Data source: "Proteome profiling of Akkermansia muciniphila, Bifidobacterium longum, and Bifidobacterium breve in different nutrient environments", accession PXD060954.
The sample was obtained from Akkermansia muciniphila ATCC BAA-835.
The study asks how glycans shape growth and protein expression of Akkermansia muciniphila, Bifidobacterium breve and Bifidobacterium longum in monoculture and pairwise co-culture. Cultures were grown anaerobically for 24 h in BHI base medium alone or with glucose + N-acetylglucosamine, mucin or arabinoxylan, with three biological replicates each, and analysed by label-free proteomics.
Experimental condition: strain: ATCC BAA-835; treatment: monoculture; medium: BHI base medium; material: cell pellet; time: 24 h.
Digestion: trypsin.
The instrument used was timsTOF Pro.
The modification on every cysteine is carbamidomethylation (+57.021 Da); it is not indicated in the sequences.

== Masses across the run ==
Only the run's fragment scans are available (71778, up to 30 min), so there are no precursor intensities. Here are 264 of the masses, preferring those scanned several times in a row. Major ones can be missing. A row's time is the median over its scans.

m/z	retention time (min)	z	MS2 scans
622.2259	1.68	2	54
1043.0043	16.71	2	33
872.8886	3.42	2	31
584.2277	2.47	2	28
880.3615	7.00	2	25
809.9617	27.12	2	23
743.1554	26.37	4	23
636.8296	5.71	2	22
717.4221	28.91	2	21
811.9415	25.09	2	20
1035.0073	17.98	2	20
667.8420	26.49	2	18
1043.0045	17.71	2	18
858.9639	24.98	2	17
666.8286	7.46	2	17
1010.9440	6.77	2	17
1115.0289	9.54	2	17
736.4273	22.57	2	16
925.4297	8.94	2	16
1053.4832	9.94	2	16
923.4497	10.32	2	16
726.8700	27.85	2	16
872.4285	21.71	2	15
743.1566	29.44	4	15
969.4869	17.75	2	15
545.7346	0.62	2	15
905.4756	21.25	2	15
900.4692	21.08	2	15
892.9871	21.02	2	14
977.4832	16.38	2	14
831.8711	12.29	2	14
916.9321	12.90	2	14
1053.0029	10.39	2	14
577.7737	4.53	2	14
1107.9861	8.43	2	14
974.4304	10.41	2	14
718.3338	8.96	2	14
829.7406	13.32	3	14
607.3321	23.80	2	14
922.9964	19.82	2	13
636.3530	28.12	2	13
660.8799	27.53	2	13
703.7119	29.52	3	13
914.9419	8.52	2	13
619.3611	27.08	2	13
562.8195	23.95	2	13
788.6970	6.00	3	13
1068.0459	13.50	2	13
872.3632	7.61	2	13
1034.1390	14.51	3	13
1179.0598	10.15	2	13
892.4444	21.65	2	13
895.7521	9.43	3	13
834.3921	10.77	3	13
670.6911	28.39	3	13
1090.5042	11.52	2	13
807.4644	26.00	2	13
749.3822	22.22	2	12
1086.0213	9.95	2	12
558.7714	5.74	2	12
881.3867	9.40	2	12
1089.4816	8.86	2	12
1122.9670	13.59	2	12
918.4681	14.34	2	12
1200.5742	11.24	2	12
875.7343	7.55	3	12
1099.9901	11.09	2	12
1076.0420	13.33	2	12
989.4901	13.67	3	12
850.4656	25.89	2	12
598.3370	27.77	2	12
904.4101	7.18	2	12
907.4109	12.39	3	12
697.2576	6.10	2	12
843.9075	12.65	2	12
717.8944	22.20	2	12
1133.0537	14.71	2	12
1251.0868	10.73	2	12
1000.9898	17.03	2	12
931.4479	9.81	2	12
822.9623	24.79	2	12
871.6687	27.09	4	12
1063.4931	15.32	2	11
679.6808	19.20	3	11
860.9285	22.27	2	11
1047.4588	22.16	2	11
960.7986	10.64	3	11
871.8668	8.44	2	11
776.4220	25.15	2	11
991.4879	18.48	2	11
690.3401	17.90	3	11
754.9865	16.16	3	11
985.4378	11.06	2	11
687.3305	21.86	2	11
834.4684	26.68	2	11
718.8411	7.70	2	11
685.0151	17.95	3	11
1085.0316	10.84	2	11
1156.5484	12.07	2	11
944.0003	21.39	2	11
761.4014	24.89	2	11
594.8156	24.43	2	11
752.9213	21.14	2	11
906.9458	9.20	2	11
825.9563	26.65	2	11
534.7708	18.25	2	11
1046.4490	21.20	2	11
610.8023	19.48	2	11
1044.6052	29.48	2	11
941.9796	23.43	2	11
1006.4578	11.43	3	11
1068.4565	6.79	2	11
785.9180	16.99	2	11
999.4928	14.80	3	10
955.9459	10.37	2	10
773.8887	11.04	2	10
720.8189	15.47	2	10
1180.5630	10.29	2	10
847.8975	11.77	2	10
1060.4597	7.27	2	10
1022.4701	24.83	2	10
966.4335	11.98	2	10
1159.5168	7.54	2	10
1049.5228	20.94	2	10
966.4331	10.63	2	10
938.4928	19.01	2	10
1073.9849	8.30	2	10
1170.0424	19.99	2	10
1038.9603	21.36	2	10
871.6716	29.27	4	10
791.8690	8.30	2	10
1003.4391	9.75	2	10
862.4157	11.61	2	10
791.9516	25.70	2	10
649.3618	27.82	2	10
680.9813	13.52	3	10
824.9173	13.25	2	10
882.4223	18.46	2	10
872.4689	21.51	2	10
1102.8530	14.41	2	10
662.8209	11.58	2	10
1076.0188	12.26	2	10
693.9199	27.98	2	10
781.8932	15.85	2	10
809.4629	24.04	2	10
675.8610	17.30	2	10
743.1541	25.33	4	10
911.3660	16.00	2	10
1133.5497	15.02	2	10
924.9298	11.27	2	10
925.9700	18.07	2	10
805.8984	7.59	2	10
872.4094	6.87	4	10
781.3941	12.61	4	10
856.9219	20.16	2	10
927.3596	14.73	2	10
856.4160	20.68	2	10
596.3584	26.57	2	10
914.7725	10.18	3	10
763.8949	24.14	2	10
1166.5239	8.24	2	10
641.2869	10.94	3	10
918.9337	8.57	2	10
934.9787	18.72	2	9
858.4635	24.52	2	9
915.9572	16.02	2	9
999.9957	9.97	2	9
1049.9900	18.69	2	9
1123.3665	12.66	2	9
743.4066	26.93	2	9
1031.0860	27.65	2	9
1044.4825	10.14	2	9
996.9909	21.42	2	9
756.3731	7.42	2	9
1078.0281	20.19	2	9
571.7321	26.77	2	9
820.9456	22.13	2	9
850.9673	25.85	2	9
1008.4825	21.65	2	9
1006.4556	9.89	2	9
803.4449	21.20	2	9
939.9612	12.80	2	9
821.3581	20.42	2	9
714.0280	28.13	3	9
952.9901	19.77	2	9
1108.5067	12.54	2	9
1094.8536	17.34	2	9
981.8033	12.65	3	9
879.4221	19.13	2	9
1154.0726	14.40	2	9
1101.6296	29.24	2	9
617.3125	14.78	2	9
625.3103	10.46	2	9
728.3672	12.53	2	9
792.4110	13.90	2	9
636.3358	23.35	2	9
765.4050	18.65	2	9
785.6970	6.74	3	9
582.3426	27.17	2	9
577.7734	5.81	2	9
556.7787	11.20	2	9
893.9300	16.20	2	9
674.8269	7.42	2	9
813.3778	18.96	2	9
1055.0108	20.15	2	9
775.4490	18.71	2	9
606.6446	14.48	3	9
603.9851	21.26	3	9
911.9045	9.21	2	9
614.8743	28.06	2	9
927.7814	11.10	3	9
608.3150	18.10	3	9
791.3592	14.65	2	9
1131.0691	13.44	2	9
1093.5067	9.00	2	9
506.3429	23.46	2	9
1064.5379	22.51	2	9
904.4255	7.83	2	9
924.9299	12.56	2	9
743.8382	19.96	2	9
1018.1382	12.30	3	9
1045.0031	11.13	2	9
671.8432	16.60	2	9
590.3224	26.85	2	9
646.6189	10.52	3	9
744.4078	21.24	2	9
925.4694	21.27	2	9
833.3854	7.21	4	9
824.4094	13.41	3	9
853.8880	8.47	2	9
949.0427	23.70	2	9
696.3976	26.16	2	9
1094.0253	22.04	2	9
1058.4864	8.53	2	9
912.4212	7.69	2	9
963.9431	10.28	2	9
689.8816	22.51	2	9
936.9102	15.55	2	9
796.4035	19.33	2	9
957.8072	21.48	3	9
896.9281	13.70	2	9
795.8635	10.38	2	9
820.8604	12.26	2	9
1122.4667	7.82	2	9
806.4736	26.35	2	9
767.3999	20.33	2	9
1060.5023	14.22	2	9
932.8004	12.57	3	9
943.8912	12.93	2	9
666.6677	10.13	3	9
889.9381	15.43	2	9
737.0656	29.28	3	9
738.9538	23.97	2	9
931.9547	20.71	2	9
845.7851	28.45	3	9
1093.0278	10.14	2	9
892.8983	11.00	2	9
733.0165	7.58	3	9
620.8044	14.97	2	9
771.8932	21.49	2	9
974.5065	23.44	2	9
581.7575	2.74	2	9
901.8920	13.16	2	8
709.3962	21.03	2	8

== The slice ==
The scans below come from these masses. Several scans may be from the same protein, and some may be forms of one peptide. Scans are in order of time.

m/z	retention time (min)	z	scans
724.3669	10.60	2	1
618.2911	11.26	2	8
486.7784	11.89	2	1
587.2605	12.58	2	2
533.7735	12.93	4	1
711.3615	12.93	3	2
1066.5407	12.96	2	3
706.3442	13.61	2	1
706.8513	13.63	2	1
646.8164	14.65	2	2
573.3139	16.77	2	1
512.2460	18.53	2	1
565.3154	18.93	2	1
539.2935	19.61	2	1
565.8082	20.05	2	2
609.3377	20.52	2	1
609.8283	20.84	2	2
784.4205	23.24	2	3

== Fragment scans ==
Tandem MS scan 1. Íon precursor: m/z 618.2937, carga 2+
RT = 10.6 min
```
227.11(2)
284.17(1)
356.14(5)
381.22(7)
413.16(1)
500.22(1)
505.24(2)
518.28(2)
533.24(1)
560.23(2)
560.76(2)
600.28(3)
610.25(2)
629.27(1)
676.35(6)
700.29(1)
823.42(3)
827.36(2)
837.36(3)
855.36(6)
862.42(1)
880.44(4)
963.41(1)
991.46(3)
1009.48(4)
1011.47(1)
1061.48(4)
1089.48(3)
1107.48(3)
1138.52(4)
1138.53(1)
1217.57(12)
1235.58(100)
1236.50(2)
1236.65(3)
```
Assigned peaks:
- 284.17: y2
- 381.22: y3
- 518.28: y4
- 676.35: y6
- 823.42: y7
- 880.44: y8
- 1009.48: y9
- 505.24: y9++
- 1138.53: y10
- 227.11: b2
- 356.14: b3
- 413.16: b4
- 560.23: b5
- 855.36: b8
- 1089.48: b10
- 862.42: y8-H2O
- 991.46: y9-H2O
- 560.76: y10-H2O++
- 700.29: b7-H2O
- 837.36: b8-H2O
- 827.36: a8
- 1061.48: a10
- 1235.58: precursor
Interpretation: PEEGFGTHPHK
Confidence: near certain, 99%

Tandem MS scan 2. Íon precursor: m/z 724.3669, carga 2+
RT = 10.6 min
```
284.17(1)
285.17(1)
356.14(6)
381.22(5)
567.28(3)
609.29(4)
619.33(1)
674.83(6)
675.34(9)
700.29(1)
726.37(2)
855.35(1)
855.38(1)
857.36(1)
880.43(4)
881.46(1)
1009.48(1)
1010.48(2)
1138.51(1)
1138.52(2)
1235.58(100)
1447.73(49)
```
Relative to scan 1, this peptide measures about 212.15 Da heavier. The peaks in common include that scan's y2, y3, y8, y9 and y10.
Assigned peaks:
- 284.17: y2
- 381.22: y3
- 619.33: y5
- 880.43: y8
- 1009.48: y9
- 1138.52: y10
- 1235.58: y11
- 674.83: y12++
- 609.29: y11-H2O++
- 1447.73: precursor
- 356.14: int. PEE
Interpretation: VLPEEGFGTHPHK
Confidence: near certain, 99%

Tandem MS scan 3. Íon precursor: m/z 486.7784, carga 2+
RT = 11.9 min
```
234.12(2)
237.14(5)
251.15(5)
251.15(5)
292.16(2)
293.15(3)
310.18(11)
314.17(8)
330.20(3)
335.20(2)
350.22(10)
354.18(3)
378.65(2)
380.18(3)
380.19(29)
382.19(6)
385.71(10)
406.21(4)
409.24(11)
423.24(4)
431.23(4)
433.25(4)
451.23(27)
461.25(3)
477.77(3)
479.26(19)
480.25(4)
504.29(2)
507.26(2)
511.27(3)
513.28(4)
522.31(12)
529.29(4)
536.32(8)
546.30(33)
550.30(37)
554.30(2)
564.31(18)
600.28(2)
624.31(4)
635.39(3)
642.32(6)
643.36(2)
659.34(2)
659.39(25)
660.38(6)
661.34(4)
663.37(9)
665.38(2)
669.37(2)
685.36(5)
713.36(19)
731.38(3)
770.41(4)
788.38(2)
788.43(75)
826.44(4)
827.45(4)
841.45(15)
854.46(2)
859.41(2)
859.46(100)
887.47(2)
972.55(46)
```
Assigned peaks:
- 310.18: y2
- 409.24: y3
- 546.30: y4
- 659.39: y5
- 330.20: y5++
- 788.43: y6
- 859.46: y7
- 314.17: b3
- 564.31: b5
- 663.37: b6
- 826.44: b7
- 292.16: y2-H2O
- 293.15: y2-NH3
- 770.41: y6-H2O
- 385.71: y6-H2O++
- 841.45: y7-H2O
- 536.32: a5
- 477.77: precursor-H2O++
- 972.55: precursor
- 237.14: int. HV
- 350.22: int. LHV
- 380.19: int. ELH
- 451.23: int. AELH
- 479.26: int. ELHV
- 513.28: int. LHVY
Interpretation: LAELHVYK
Confidence: near certain, 99%

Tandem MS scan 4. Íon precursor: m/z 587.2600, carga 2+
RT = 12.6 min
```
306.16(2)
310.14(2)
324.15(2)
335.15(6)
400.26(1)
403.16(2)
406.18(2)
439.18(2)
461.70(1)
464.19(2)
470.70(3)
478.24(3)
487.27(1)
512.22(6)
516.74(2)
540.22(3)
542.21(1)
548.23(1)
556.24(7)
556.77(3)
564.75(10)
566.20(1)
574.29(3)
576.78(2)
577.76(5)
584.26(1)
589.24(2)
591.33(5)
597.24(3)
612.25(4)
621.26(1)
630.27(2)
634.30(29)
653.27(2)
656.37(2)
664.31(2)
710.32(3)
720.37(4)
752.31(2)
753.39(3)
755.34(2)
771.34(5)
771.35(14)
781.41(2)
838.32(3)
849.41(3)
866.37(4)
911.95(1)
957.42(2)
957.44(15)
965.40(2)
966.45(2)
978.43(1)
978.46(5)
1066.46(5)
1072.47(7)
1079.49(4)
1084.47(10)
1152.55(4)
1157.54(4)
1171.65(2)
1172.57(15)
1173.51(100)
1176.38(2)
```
Assigned peaks:
- 335.15: y2
- 464.19: y3
- 634.30: y5
- 771.35: y6
- 957.44: y7
- 1072.47: y8
- 403.16: b3
- 540.22: b4
- 597.24: b5
- 710.32: b6
- 470.70: y7-NH3++
- 512.22: a4
- 1173.51: precursor
Interpretation: TDWHGLECR
Confidence: near certain, 99%

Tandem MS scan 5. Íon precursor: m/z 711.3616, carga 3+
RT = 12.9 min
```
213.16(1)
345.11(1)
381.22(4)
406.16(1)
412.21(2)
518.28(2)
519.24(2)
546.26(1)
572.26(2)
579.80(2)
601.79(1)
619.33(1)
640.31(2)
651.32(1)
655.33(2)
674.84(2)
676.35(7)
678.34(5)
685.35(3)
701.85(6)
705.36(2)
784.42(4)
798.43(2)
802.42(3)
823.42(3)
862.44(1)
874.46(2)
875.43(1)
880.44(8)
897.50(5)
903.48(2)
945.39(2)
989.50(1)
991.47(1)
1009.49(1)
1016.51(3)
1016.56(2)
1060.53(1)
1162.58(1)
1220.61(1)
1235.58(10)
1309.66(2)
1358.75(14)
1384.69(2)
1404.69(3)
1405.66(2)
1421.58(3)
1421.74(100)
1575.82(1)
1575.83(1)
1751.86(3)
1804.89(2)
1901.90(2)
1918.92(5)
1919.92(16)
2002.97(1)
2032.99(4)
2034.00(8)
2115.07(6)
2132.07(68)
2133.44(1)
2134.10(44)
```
Against scan 2, the neutral mass is about 684.34 Da heavier. Recurring here: scan 2's y3, y5, y8, y9, y11 and y12++.
Assigned peaks:
- 381.22: y3
- 518.28: y4
- 619.33: y5
- 676.35: y6
- 823.42: y7
- 412.21: y7++
- 880.44: y8
- 1009.49: y9
- 1235.58: y11
- 674.84: y12++
- 1575.83: y14
- 1919.92: y17
- 2032.99: y18
- 678.34: y18+++
- 213.16: b2
- 685.35: b6
- 784.42: b7
- 897.50: b8
- 1309.66: b12
- 655.33: b12++
- 1751.86: b16
- 862.44: y8-H2O
- 991.47: y9-H2O
- 1901.90: y17-H2O
- 705.36: precursor-H2O+++
- 2132.07: precursor
- 2034.00: y18 13C
Interpretation: VLNDDKVLPEEGFGTHPHK
Confidence: near certain, 99%

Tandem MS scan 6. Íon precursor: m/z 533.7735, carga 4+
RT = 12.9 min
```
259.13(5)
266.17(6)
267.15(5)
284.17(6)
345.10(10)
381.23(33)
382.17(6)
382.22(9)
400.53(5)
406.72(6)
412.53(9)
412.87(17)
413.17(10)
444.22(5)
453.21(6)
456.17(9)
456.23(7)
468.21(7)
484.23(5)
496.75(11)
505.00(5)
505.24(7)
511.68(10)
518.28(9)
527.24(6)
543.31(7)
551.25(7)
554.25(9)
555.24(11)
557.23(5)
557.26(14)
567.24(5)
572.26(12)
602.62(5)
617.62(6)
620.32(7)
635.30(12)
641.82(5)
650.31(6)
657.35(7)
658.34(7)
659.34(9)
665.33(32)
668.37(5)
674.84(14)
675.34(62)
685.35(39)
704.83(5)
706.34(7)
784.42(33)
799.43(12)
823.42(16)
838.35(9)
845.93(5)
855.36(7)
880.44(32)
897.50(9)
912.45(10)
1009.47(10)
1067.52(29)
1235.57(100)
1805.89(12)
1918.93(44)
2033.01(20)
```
The same neutral mass as scan 5, in a different charge state and at about the same time. The peaks in common include scan 5's y3, y4, y7, y8, y9, y11, y12++ and y18.
Assigned peaks:
- 284.17: y2
- 381.23: y3
- 518.28: y4
- 823.42: y7
- 880.44: y8
- 1009.47: y9
- 505.24: y9++
- 1235.57: y11
- 412.53: y11+++
- 674.84: y12++
- 845.93: y15++
- 1805.89: y16
- 2033.01: y18
- 557.26: b5
- 685.35: b6
- 784.42: b7
- 897.50: b8
- 267.15: y2-NH3
- 658.34: y6-H2O
- 657.35: a6
- 345.10: int. NDD
- 413.17: int. PEEG
Interpretation: VLNDDKVLPEEGFGTHPHK
Confidence: near certain, 99%

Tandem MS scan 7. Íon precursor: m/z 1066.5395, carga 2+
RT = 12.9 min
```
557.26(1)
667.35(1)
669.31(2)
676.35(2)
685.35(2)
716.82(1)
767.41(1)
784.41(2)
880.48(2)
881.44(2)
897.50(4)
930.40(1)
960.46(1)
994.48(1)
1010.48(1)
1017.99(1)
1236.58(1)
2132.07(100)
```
Same neutral mass as scan 6, in a different charge state and at about the same time. Recurring here: scan 6's b5, b6, b7 and b8.
Assigned peaks:
- 676.35: y6
- 960.46: y17++
- 557.26: b5
- 685.35: b6
- 784.41: b7
- 897.50: b8
- 667.35: b6-H2O
- 880.48: b8-NH3
- 2132.07: precursor
Interpretation: VLNDDKVLPEEGFGTHPHK
Confidence: very likely, 90%

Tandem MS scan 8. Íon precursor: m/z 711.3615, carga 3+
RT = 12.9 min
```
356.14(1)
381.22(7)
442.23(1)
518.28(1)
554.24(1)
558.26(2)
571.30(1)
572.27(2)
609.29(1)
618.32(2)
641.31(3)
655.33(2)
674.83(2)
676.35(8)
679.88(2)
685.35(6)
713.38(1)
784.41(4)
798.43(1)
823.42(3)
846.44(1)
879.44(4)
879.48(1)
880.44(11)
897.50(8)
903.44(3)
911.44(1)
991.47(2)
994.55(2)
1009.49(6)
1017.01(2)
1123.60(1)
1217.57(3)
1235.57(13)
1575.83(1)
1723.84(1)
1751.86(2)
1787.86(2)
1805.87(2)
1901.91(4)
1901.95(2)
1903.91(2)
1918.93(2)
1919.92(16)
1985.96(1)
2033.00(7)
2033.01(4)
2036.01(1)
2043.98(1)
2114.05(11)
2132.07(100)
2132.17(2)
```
The same precursor as scan 5 and at about the same time. The peaks in common include that scan's y7, y8, y9, y11, y12++, y14, y17 and y18.
Assigned peaks:
- 381.22: y3
- 518.28: y4
- 676.35: y6
- 823.42: y7
- 880.44: y8
- 1009.49: y9
- 1235.57: y11
- 674.83: y12++
- 1575.83: y14
- 1805.87: y16
- 903.44: y16++
- 1919.92: y17
- 2033.01: y18
- 1017.01: y18++
- 442.23: b4
- 685.35: b6
- 784.41: b7
- 897.50: b8
- 994.55: b9
- 1123.60: b10
- 655.33: b12++
- 1751.86: b16
- 1985.96: b18
- 991.47: y9-H2O
- 1217.57: y11-H2O
- 609.29: y11-H2O++
- 1787.86: y16-H2O
- 1901.91: y17-H2O
- 879.48: b8-H2O
- 2132.07: precursor
- 356.14: int. PEE
Interpretation: VLNDDKVLPEEGFGTHPHK
Confidence: near certain, 99%

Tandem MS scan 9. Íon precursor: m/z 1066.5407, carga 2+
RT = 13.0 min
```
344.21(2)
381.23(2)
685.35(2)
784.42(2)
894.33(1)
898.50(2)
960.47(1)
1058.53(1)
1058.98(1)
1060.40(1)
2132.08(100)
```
Same neutral mass as scan 6, in a different charge state and at about the same time. Shared peaks include scan 6's b6, b7 and y3.
Assigned peaks:
- 381.23: y3
- 960.47: y17++
- 685.35: b6
- 784.42: b7
- 2132.08: precursor
Interpretation: VLNDDKVLPEEGFGTHPHK
Confidence: toss-up, 60%
Alternative assignments: anything else, toss-up, 40%

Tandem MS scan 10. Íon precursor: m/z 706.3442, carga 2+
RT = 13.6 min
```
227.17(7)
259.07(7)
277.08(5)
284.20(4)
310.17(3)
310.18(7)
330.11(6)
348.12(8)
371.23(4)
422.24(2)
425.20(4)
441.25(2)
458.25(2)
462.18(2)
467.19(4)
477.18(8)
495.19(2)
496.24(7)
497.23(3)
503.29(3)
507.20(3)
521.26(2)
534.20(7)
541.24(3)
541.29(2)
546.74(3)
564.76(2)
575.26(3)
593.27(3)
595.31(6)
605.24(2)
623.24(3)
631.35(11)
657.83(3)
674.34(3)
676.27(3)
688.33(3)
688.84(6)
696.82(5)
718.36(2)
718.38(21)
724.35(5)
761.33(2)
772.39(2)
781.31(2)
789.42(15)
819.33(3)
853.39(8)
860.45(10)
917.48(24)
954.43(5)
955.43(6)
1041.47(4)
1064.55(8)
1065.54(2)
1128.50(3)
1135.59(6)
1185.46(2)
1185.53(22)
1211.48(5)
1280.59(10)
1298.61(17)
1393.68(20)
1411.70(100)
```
Assigned peaks:
- 310.18: y2
- 425.20: y3
- 496.24: y4
- 595.31: y5
- 724.35: y6
- 853.39: y7
- 954.43: y8
- 1041.47: y9
- 1128.50: y10
- 564.76: y10++
- 1185.53: y11
- 593.27: y11++
- 1298.61: y12
- 227.17: b2
- 284.20: b3
- 371.23: b4
- 458.25: b5
- 1280.59: y12-H2O
- 541.29: b6-H2O
- 1411.70: precursor
Interpretation: LLGSSTEEVADYK
Confidence: very likely, 90%

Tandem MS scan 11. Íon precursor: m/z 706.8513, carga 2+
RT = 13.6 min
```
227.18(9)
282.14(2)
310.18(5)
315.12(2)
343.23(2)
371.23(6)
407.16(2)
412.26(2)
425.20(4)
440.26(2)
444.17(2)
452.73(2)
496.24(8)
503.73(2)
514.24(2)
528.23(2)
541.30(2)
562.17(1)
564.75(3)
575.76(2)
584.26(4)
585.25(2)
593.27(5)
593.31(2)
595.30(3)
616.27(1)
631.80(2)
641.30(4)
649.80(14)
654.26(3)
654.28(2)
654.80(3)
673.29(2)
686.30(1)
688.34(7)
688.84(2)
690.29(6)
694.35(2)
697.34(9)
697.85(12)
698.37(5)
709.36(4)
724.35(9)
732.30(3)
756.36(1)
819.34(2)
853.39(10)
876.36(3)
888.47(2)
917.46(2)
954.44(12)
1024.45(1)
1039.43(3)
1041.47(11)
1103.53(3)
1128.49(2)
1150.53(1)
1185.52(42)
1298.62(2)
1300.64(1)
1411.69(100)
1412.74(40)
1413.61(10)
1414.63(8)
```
Assigned peaks:
- 310.18: y2
- 425.20: y3
- 496.24: y4
- 595.30: y5
- 724.35: y6
- 853.39: y7
- 954.44: y8
- 1041.47: y9
- 1128.49: y10
- 564.75: y10++
- 1185.52: y11
- 593.27: y11++
- 1298.62: y12
- 649.80: y12++
- 227.18: b2
- 371.23: b4
- 688.34: b7
- 1024.45: y9-NH3
- 584.26: y11-H2O++
- 641.30: y12-NH3++
- 440.26: b5-H2O
- 541.30: b6-H2O
- 697.34: precursor-H2O++
- 697.85: precursor-NH3++
- 1411.69: precursor
Interpretation: LLGSSTEEVADYK with an M+1 precursor
Confidence: near certain, 99%

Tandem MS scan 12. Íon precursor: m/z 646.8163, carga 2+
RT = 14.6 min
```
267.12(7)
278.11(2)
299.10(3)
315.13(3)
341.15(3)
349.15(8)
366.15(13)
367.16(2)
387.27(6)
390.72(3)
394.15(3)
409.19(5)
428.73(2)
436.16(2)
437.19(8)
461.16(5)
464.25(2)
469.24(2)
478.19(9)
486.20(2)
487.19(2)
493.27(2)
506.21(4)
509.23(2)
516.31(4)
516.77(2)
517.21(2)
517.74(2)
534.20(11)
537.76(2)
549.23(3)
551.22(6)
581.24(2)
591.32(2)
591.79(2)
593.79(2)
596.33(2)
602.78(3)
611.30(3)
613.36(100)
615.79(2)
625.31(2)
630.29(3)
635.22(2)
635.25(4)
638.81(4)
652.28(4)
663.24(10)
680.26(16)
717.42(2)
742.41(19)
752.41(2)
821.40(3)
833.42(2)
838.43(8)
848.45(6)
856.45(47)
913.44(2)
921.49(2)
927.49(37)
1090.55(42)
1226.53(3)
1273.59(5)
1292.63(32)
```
Assigned peaks:
- 387.27: y3
- 516.31: y4
- 613.36: y5
- 742.41: y6
- 856.45: y7
- 428.73: y7++
- 927.49: y8
- 464.25: y8++
- 1090.55: y9
- 611.30: y10++
- 366.15: b3
- 437.19: b4
- 551.22: b5
- 680.26: b6
- 838.43: y7-H2O
- 602.78: y10-NH3++
- 534.20: b5-NH3
- 663.24: b6-NH3
- 409.19: a4
- 652.28: a6
- 1292.63: precursor
- 349.15: int. YAN
- 478.19: int. YANE
Interpretation: AMYANEPEVLR
Confidence: near certain, 99%

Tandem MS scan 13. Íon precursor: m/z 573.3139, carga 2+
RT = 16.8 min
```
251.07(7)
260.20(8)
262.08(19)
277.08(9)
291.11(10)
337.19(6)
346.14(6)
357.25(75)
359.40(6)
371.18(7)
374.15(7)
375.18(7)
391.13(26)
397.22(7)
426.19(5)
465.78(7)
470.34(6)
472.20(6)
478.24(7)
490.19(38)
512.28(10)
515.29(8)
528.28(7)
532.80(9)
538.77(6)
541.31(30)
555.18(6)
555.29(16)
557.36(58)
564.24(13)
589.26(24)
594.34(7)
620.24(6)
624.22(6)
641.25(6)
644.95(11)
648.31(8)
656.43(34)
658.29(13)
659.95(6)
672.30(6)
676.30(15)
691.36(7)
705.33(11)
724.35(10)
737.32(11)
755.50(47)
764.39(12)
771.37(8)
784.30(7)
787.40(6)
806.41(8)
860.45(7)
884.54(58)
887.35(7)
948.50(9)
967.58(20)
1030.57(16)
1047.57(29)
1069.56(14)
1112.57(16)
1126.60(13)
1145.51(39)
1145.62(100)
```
Assigned peaks:
- 260.20: y2
- 357.25: y3
- 470.34: y4
- 557.36: y5
- 656.43: y6
- 755.50: y7
- 884.54: y8
- 262.08: b2
- 391.13: b3
- 490.19: b4
- 589.26: b5
- 676.30: b6
- 967.58: y9-CH4SO
- 658.29: b6-H2O
- 771.37: b7-H2O
- 541.31: precursor-CH4SO++
- 1145.62: precursor
Interpretation: NM(+15.99)EVVSIPLK
Confidence: near certain, 99%

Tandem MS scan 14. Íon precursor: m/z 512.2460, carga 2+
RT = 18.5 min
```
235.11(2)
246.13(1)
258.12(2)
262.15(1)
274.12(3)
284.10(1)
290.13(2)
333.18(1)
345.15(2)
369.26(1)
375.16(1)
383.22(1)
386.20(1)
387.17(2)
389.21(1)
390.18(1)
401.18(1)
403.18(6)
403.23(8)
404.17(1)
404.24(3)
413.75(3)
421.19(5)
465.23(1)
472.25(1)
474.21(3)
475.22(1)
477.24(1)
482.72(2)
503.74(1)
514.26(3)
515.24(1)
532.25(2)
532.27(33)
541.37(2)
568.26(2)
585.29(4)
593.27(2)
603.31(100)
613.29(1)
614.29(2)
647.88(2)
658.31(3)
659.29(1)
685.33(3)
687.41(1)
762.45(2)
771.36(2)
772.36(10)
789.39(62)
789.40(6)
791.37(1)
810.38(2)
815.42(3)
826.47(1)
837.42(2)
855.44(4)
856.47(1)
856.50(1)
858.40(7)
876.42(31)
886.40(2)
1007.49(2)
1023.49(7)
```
Assigned peaks:
- 403.23: y3
- 532.27: y4
- 603.31: y5
- 789.39: y6
- 876.42: y7
- 235.11: b2
- 421.19: b3
- 386.20: y3-NH3
- 514.26: y4-H2O
- 515.24: y4-NH3
- 585.29: y5-H2O
- 772.36: y6-NH3
- 858.40: y7-H2O
- 403.18: b3-H2O
- 474.21: b4-H2O
- 1023.49: precursor
- 258.12: int. WA
- 345.15: int. SWA
- 387.17: int. WAE
Interpretation: FSWAELDR
Confidence: near certain, 99%

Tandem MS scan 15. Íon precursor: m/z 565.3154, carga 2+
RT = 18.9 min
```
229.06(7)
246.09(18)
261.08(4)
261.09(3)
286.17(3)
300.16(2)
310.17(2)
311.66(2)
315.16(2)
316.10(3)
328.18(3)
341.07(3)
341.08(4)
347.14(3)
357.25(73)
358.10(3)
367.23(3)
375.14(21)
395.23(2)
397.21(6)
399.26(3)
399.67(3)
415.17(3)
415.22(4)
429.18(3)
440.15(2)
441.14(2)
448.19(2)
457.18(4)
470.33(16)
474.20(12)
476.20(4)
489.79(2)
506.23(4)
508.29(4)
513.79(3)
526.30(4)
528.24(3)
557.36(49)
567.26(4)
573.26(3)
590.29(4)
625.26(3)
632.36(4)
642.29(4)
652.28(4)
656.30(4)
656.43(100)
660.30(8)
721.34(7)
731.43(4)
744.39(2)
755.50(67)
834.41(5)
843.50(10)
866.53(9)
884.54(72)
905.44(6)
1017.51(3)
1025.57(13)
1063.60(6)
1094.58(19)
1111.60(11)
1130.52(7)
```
Compared with scan 13, the neutral mass is about 16.00 Da lighter. The peaks in common include scan 13's y3, y4, y5, y6, y7 and y8. Moved by the same mass: that scan's b2 to 246.09, b3 to 375.14, b4 to 474.20, b5 to 573.26, b6 to 660.30.
Assigned peaks:
- 357.25: y3
- 470.33: y4
- 557.36: y5
- 656.43: y6
- 755.50: y7
- 884.54: y8
- 508.29: y9++
- 246.09: b2
- 375.14: b3
- 474.20: b4
- 573.26: b5
- 660.30: b6
- 866.53: y8-H2O
- 229.06: b2-NH3
- 358.10: b3-NH3
- 457.18: b4-NH3
- 642.29: b6-H2O
- 347.14: a3
- 261.09: int. ME
- 310.17: int. EVV-H2O
- 328.18: int. EVV
- 399.26: int. VVSI
Interpretation: NMEVVSIPLK
Confidence: near certain, 99%

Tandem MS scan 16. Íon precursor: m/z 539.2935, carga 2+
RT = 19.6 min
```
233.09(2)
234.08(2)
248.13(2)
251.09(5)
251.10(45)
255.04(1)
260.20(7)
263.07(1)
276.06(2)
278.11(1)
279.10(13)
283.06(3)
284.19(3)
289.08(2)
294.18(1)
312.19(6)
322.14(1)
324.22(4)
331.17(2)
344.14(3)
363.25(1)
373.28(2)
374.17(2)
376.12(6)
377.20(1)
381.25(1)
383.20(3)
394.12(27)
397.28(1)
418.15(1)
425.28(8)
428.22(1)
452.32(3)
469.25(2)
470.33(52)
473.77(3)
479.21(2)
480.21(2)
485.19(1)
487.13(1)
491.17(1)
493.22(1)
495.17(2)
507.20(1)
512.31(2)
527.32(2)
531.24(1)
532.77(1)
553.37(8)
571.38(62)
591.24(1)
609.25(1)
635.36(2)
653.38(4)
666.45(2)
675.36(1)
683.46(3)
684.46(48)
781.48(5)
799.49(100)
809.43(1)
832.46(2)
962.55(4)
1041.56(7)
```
Assigned peaks:
- 260.20: y2
- 373.28: y3
- 470.33: y4
- 571.38: y5
- 684.46: y6
- 799.49: y7
- 962.55: y8
- 279.10: b2
- 394.12: b3
- 507.20: b4
- 553.37: y5-H2O
- 666.45: y6-H2O
- 781.48: y7-H2O
- 376.12: b3-H2O
- 251.10: a2
- 479.21: a4
- 294.18: int. ITP-H2O
- 312.19: int. ITP
- 324.22: int. PLL
- 425.28: int. ITPL
Interpretation: DYDITPLLK
Confidence: near certain, 99%

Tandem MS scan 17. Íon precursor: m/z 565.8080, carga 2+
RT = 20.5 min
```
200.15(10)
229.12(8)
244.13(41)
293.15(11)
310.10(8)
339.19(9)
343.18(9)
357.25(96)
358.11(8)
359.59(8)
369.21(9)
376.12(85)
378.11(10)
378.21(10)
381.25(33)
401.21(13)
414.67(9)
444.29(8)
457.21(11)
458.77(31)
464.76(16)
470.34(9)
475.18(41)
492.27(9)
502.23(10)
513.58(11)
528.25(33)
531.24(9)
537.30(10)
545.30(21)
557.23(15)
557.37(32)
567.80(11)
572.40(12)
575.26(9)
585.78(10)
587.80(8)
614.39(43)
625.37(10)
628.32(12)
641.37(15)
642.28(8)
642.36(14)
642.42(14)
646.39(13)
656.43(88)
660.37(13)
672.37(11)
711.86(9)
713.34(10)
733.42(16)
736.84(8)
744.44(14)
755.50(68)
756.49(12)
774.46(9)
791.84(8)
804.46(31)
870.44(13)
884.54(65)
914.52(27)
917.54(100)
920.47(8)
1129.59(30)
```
Against scan 15, this peptide measures about 0.99 Da heavier. Recurring here: that scan's y3, y4, y5, y6, y7 and y8. Moved by the same mass: that scan's b3 to 376.12, b4 to 475.18.
Assigned peaks:
- 357.25: y3
- 470.34: y4
- 557.37: y5
- 656.43: y6
- 755.50: y7
- 884.54: y8
- 376.12: b3
- 475.18: b4
- 358.11: b3-H2O
- 557.23: b5-NH3
Interpretation: N(+0.98)MEVVSIPLK
Confidence: near certain, 98%

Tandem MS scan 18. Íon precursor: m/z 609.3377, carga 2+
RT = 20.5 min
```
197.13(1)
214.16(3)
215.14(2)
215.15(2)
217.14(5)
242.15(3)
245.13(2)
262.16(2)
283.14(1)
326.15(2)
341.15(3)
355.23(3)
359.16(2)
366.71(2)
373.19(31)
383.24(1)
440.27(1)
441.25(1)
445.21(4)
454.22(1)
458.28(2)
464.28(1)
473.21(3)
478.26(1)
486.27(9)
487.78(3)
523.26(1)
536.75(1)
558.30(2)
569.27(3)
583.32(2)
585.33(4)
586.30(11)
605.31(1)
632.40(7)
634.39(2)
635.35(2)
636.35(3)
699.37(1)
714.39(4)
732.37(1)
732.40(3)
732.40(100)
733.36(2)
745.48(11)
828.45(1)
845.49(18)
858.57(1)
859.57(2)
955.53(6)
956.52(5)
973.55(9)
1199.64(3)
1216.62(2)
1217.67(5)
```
Assigned peaks:
- 464.28: y4
- 635.35: y6
- 732.40: y7
- 845.49: y8
- 973.55: y9
- 245.13: b2
- 373.19: b3
- 486.27: b4
- 583.32: b5
- 828.45: y8-NH3
- 956.52: y9-NH3
- 217.14: a2
- 458.28: a4
- 1217.67: precursor
- 242.15: int. LQ
- 326.15: int. PGNG
- 355.23: int. LQL
- 473.21: int. PGNGF
- 586.30: int. PGNGFI
Interpretation: MLQLPGNGFIK
Confidence: near certain, 99%

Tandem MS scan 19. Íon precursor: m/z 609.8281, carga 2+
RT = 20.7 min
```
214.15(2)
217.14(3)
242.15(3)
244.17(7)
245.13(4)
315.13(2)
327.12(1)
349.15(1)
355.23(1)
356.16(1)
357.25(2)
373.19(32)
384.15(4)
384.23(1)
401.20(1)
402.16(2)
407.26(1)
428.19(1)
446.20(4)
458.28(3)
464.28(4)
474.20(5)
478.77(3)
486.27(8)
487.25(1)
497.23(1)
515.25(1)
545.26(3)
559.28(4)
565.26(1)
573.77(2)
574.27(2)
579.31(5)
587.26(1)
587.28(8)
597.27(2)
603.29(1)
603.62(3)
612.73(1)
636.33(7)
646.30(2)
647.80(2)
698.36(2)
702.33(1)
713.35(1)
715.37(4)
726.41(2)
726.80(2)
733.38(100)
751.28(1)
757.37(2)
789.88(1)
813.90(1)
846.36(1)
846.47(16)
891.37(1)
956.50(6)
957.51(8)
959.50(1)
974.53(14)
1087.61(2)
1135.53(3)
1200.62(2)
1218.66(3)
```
Against scan 18, this peptide measures about 0.98 Da heavier. Shared peaks include that scan's b2, b3, b4 and y4. Moved by the same mass: that scan's y6 to 636.33, y7 to 733.38, y8 to 846.47, y9 to 974.53.
Assigned peaks:
- 407.26: y3
- 464.28: y4
- 579.31: y5
- 636.33: y6
- 733.38: y7
- 846.47: y8
- 974.53: y9
- 1087.61: y10
- 245.13: b2
- 373.19: b3
- 486.27: b4
- 957.51: y9-NH3
- 356.16: b3-NH3
- 217.14: a2
- 458.28: a4
- 214.15: int. LQ-CO
- 242.15: int. LQ
- 355.23: int. LQL
- 474.20: int. PGN(+0.98)GF
- 587.28: int. PGN(+0.98)GFI
Interpretation: MLQLPGN(+0.98)GFIK
Confidence: near certain, 99%

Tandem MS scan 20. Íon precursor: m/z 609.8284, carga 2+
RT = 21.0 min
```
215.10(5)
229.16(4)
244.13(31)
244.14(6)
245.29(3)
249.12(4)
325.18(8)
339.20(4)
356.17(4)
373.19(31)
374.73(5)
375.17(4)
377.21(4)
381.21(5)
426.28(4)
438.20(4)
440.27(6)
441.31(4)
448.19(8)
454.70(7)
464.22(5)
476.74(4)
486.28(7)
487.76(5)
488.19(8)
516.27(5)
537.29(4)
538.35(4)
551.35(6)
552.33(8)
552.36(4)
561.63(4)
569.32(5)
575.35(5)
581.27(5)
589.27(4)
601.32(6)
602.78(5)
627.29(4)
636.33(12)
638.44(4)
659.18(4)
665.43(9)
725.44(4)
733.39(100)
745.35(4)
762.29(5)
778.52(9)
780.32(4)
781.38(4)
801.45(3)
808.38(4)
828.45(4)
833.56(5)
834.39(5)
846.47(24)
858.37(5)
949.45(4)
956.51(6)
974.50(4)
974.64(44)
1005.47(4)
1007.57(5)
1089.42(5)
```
The same precursor as scan 19 and at about the same time. Recurring here: that scan's b3, b4, y6, y7 and y8.
Assigned peaks:
- 636.33: y6
- 733.39: y7
- 846.47: y8
- 487.76: y9++
- 373.19: b3
- 486.28: b4
- 356.17: b3-NH3
- 601.32: precursor-NH3++
- 339.20: int. QLP
Interpretation: MLQLPGN(+0.98)GFIK
Confidence: toss-up, 55%
Alternative assignments: anything else, toss-up, 45%

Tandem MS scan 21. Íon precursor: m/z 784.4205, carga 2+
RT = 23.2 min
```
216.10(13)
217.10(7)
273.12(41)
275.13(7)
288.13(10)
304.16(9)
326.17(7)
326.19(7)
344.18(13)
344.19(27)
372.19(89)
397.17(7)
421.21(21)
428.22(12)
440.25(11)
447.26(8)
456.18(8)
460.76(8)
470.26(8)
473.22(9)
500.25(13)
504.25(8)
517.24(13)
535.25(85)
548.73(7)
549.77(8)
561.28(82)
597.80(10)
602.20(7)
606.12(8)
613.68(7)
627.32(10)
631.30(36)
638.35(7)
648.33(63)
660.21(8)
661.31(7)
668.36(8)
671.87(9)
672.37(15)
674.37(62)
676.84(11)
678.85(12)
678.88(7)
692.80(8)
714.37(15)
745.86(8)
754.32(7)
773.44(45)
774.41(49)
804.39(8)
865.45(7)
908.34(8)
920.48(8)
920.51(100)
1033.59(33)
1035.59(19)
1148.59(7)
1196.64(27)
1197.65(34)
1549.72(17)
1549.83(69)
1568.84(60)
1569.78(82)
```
Assigned peaks:
- 561.28: y5
- 674.37: y6
- 773.44: y7
- 920.51: y8
- 460.76: y8++
- 1033.59: y9
- 1196.64: y10
- 216.10: b2
- 273.12: b3
- 372.19: b4
- 535.25: b5
- 648.33: b6
- 668.36: y12-NH3++
- 517.24: b5-H2O
- 631.30: b6-NH3
- 344.19: a4
- 421.21: int. TGVY
- 1197.65: y10 13C
Interpretation: NTGVYIFVIDGEIK
Confidence: near certain, 99%

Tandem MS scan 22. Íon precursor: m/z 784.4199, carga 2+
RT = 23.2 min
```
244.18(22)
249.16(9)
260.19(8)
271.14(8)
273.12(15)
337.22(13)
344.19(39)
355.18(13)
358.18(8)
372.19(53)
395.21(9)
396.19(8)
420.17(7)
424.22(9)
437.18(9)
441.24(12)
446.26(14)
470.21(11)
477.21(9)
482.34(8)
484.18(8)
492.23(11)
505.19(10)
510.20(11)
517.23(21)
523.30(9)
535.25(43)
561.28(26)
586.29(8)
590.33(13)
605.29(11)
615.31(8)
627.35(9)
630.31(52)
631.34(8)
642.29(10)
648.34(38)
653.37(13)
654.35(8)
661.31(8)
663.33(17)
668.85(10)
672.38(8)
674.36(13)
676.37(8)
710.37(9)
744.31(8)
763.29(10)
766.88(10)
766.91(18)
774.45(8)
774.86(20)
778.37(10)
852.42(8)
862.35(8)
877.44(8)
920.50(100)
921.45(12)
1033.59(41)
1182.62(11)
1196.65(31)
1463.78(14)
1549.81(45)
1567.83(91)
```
The same precursor as scan 21 and at about the same time. Recurring here: scan 21's b4, b5, b6, y5, y6, y8, y9 and y10.
Assigned peaks:
- 260.19: y2
- 446.26: y4
- 561.28: y5
- 674.36: y6
- 920.50: y8
- 1033.59: y9
- 1196.65: y10
- 273.12: b3
- 372.19: b4
- 535.25: b5
- 648.34: b6
- 590.33: y10-NH3++
- 517.23: b5-H2O
- 778.37: b7-NH3
- 877.44: b8-NH3
- 344.19: a4
- 1567.83: precursor
- 424.22: int. YIF
Interpretation: NTGVYIFVIDGEIK
Confidence: near certain, 99%

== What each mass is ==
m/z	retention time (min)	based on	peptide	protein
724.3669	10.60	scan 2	VLPEEGFGTHPHK	Pirin domain protein (B2UN34)
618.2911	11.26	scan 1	PEEGFGTHPHK	Pirin domain protein (B2UN34)
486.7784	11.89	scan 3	LAELHVYK	PDZ domain-containing protein (B2UPN8)
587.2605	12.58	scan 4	TDWHGLECR	PDZ domain-containing protein (B2UPN8)
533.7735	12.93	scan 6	VLNDDKVLPEEGFGTHPHK	Pirin domain protein (B2UN34)
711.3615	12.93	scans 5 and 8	VLNDDKVLPEEGFGTHPHK	Pirin domain protein (B2UN34)
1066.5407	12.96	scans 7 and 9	VLNDDKVLPEEGFGTHPHK	Pirin domain protein (B2UN34)
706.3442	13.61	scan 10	LLGSSTEEVADYK	PDZ domain-containing protein (B2UPN8)
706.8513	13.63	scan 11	LLGSSTEEVADYK with an M+1 precursor	PDZ domain-containing protein (B2UPN8)
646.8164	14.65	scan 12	AMYANEPEVLR	PDZ domain-containing protein (B2UPN8)
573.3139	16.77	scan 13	NM(+15.99)EVVSIPLK	Pirin domain protein (B2UN34)
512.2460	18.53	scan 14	FSWAELDR	Pirin domain protein (B2UN34)
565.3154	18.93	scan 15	NMEVVSIPLK	Pirin domain protein (B2UN34)
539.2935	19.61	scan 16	DYDITPLLK	Pirin domain protein (B2UN34)
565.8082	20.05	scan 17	N(+0.98)MEVVSIPLK	Pirin domain protein (B2UN34)
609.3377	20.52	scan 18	MLQLPGNGFIK	PDZ domain-containing protein (B2UPN8)
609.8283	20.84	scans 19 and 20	MLQLPGN(+0.98)GFIK	PDZ domain-containing protein (B2UPN8)
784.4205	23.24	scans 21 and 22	NTGVYIFVIDGEIK	Pirin domain protein (B2UN34)

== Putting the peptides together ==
- Scans 1, 2, 5, 6, 7, 8, 13, 14, 15, 16, 17, 21 and 22: 7 peptides of Pirin domain protein (Amuc_1827, B2UN34). These scans cover residues 43-71, 133-141, 163-170 and 182-195 of its 232 residues. Scan 9 may belong here too.
- Scans 3, 4, 10, 11, 12, 18 and 19: 5 peptides of PDZ domain-containing protein (Amuc_2107, B2UPN8). These scans cover residues 1275-1283, 1289-1301, 1393-1414 and 1440-1447 of its 1458 residues. Scan 20 may belong here too.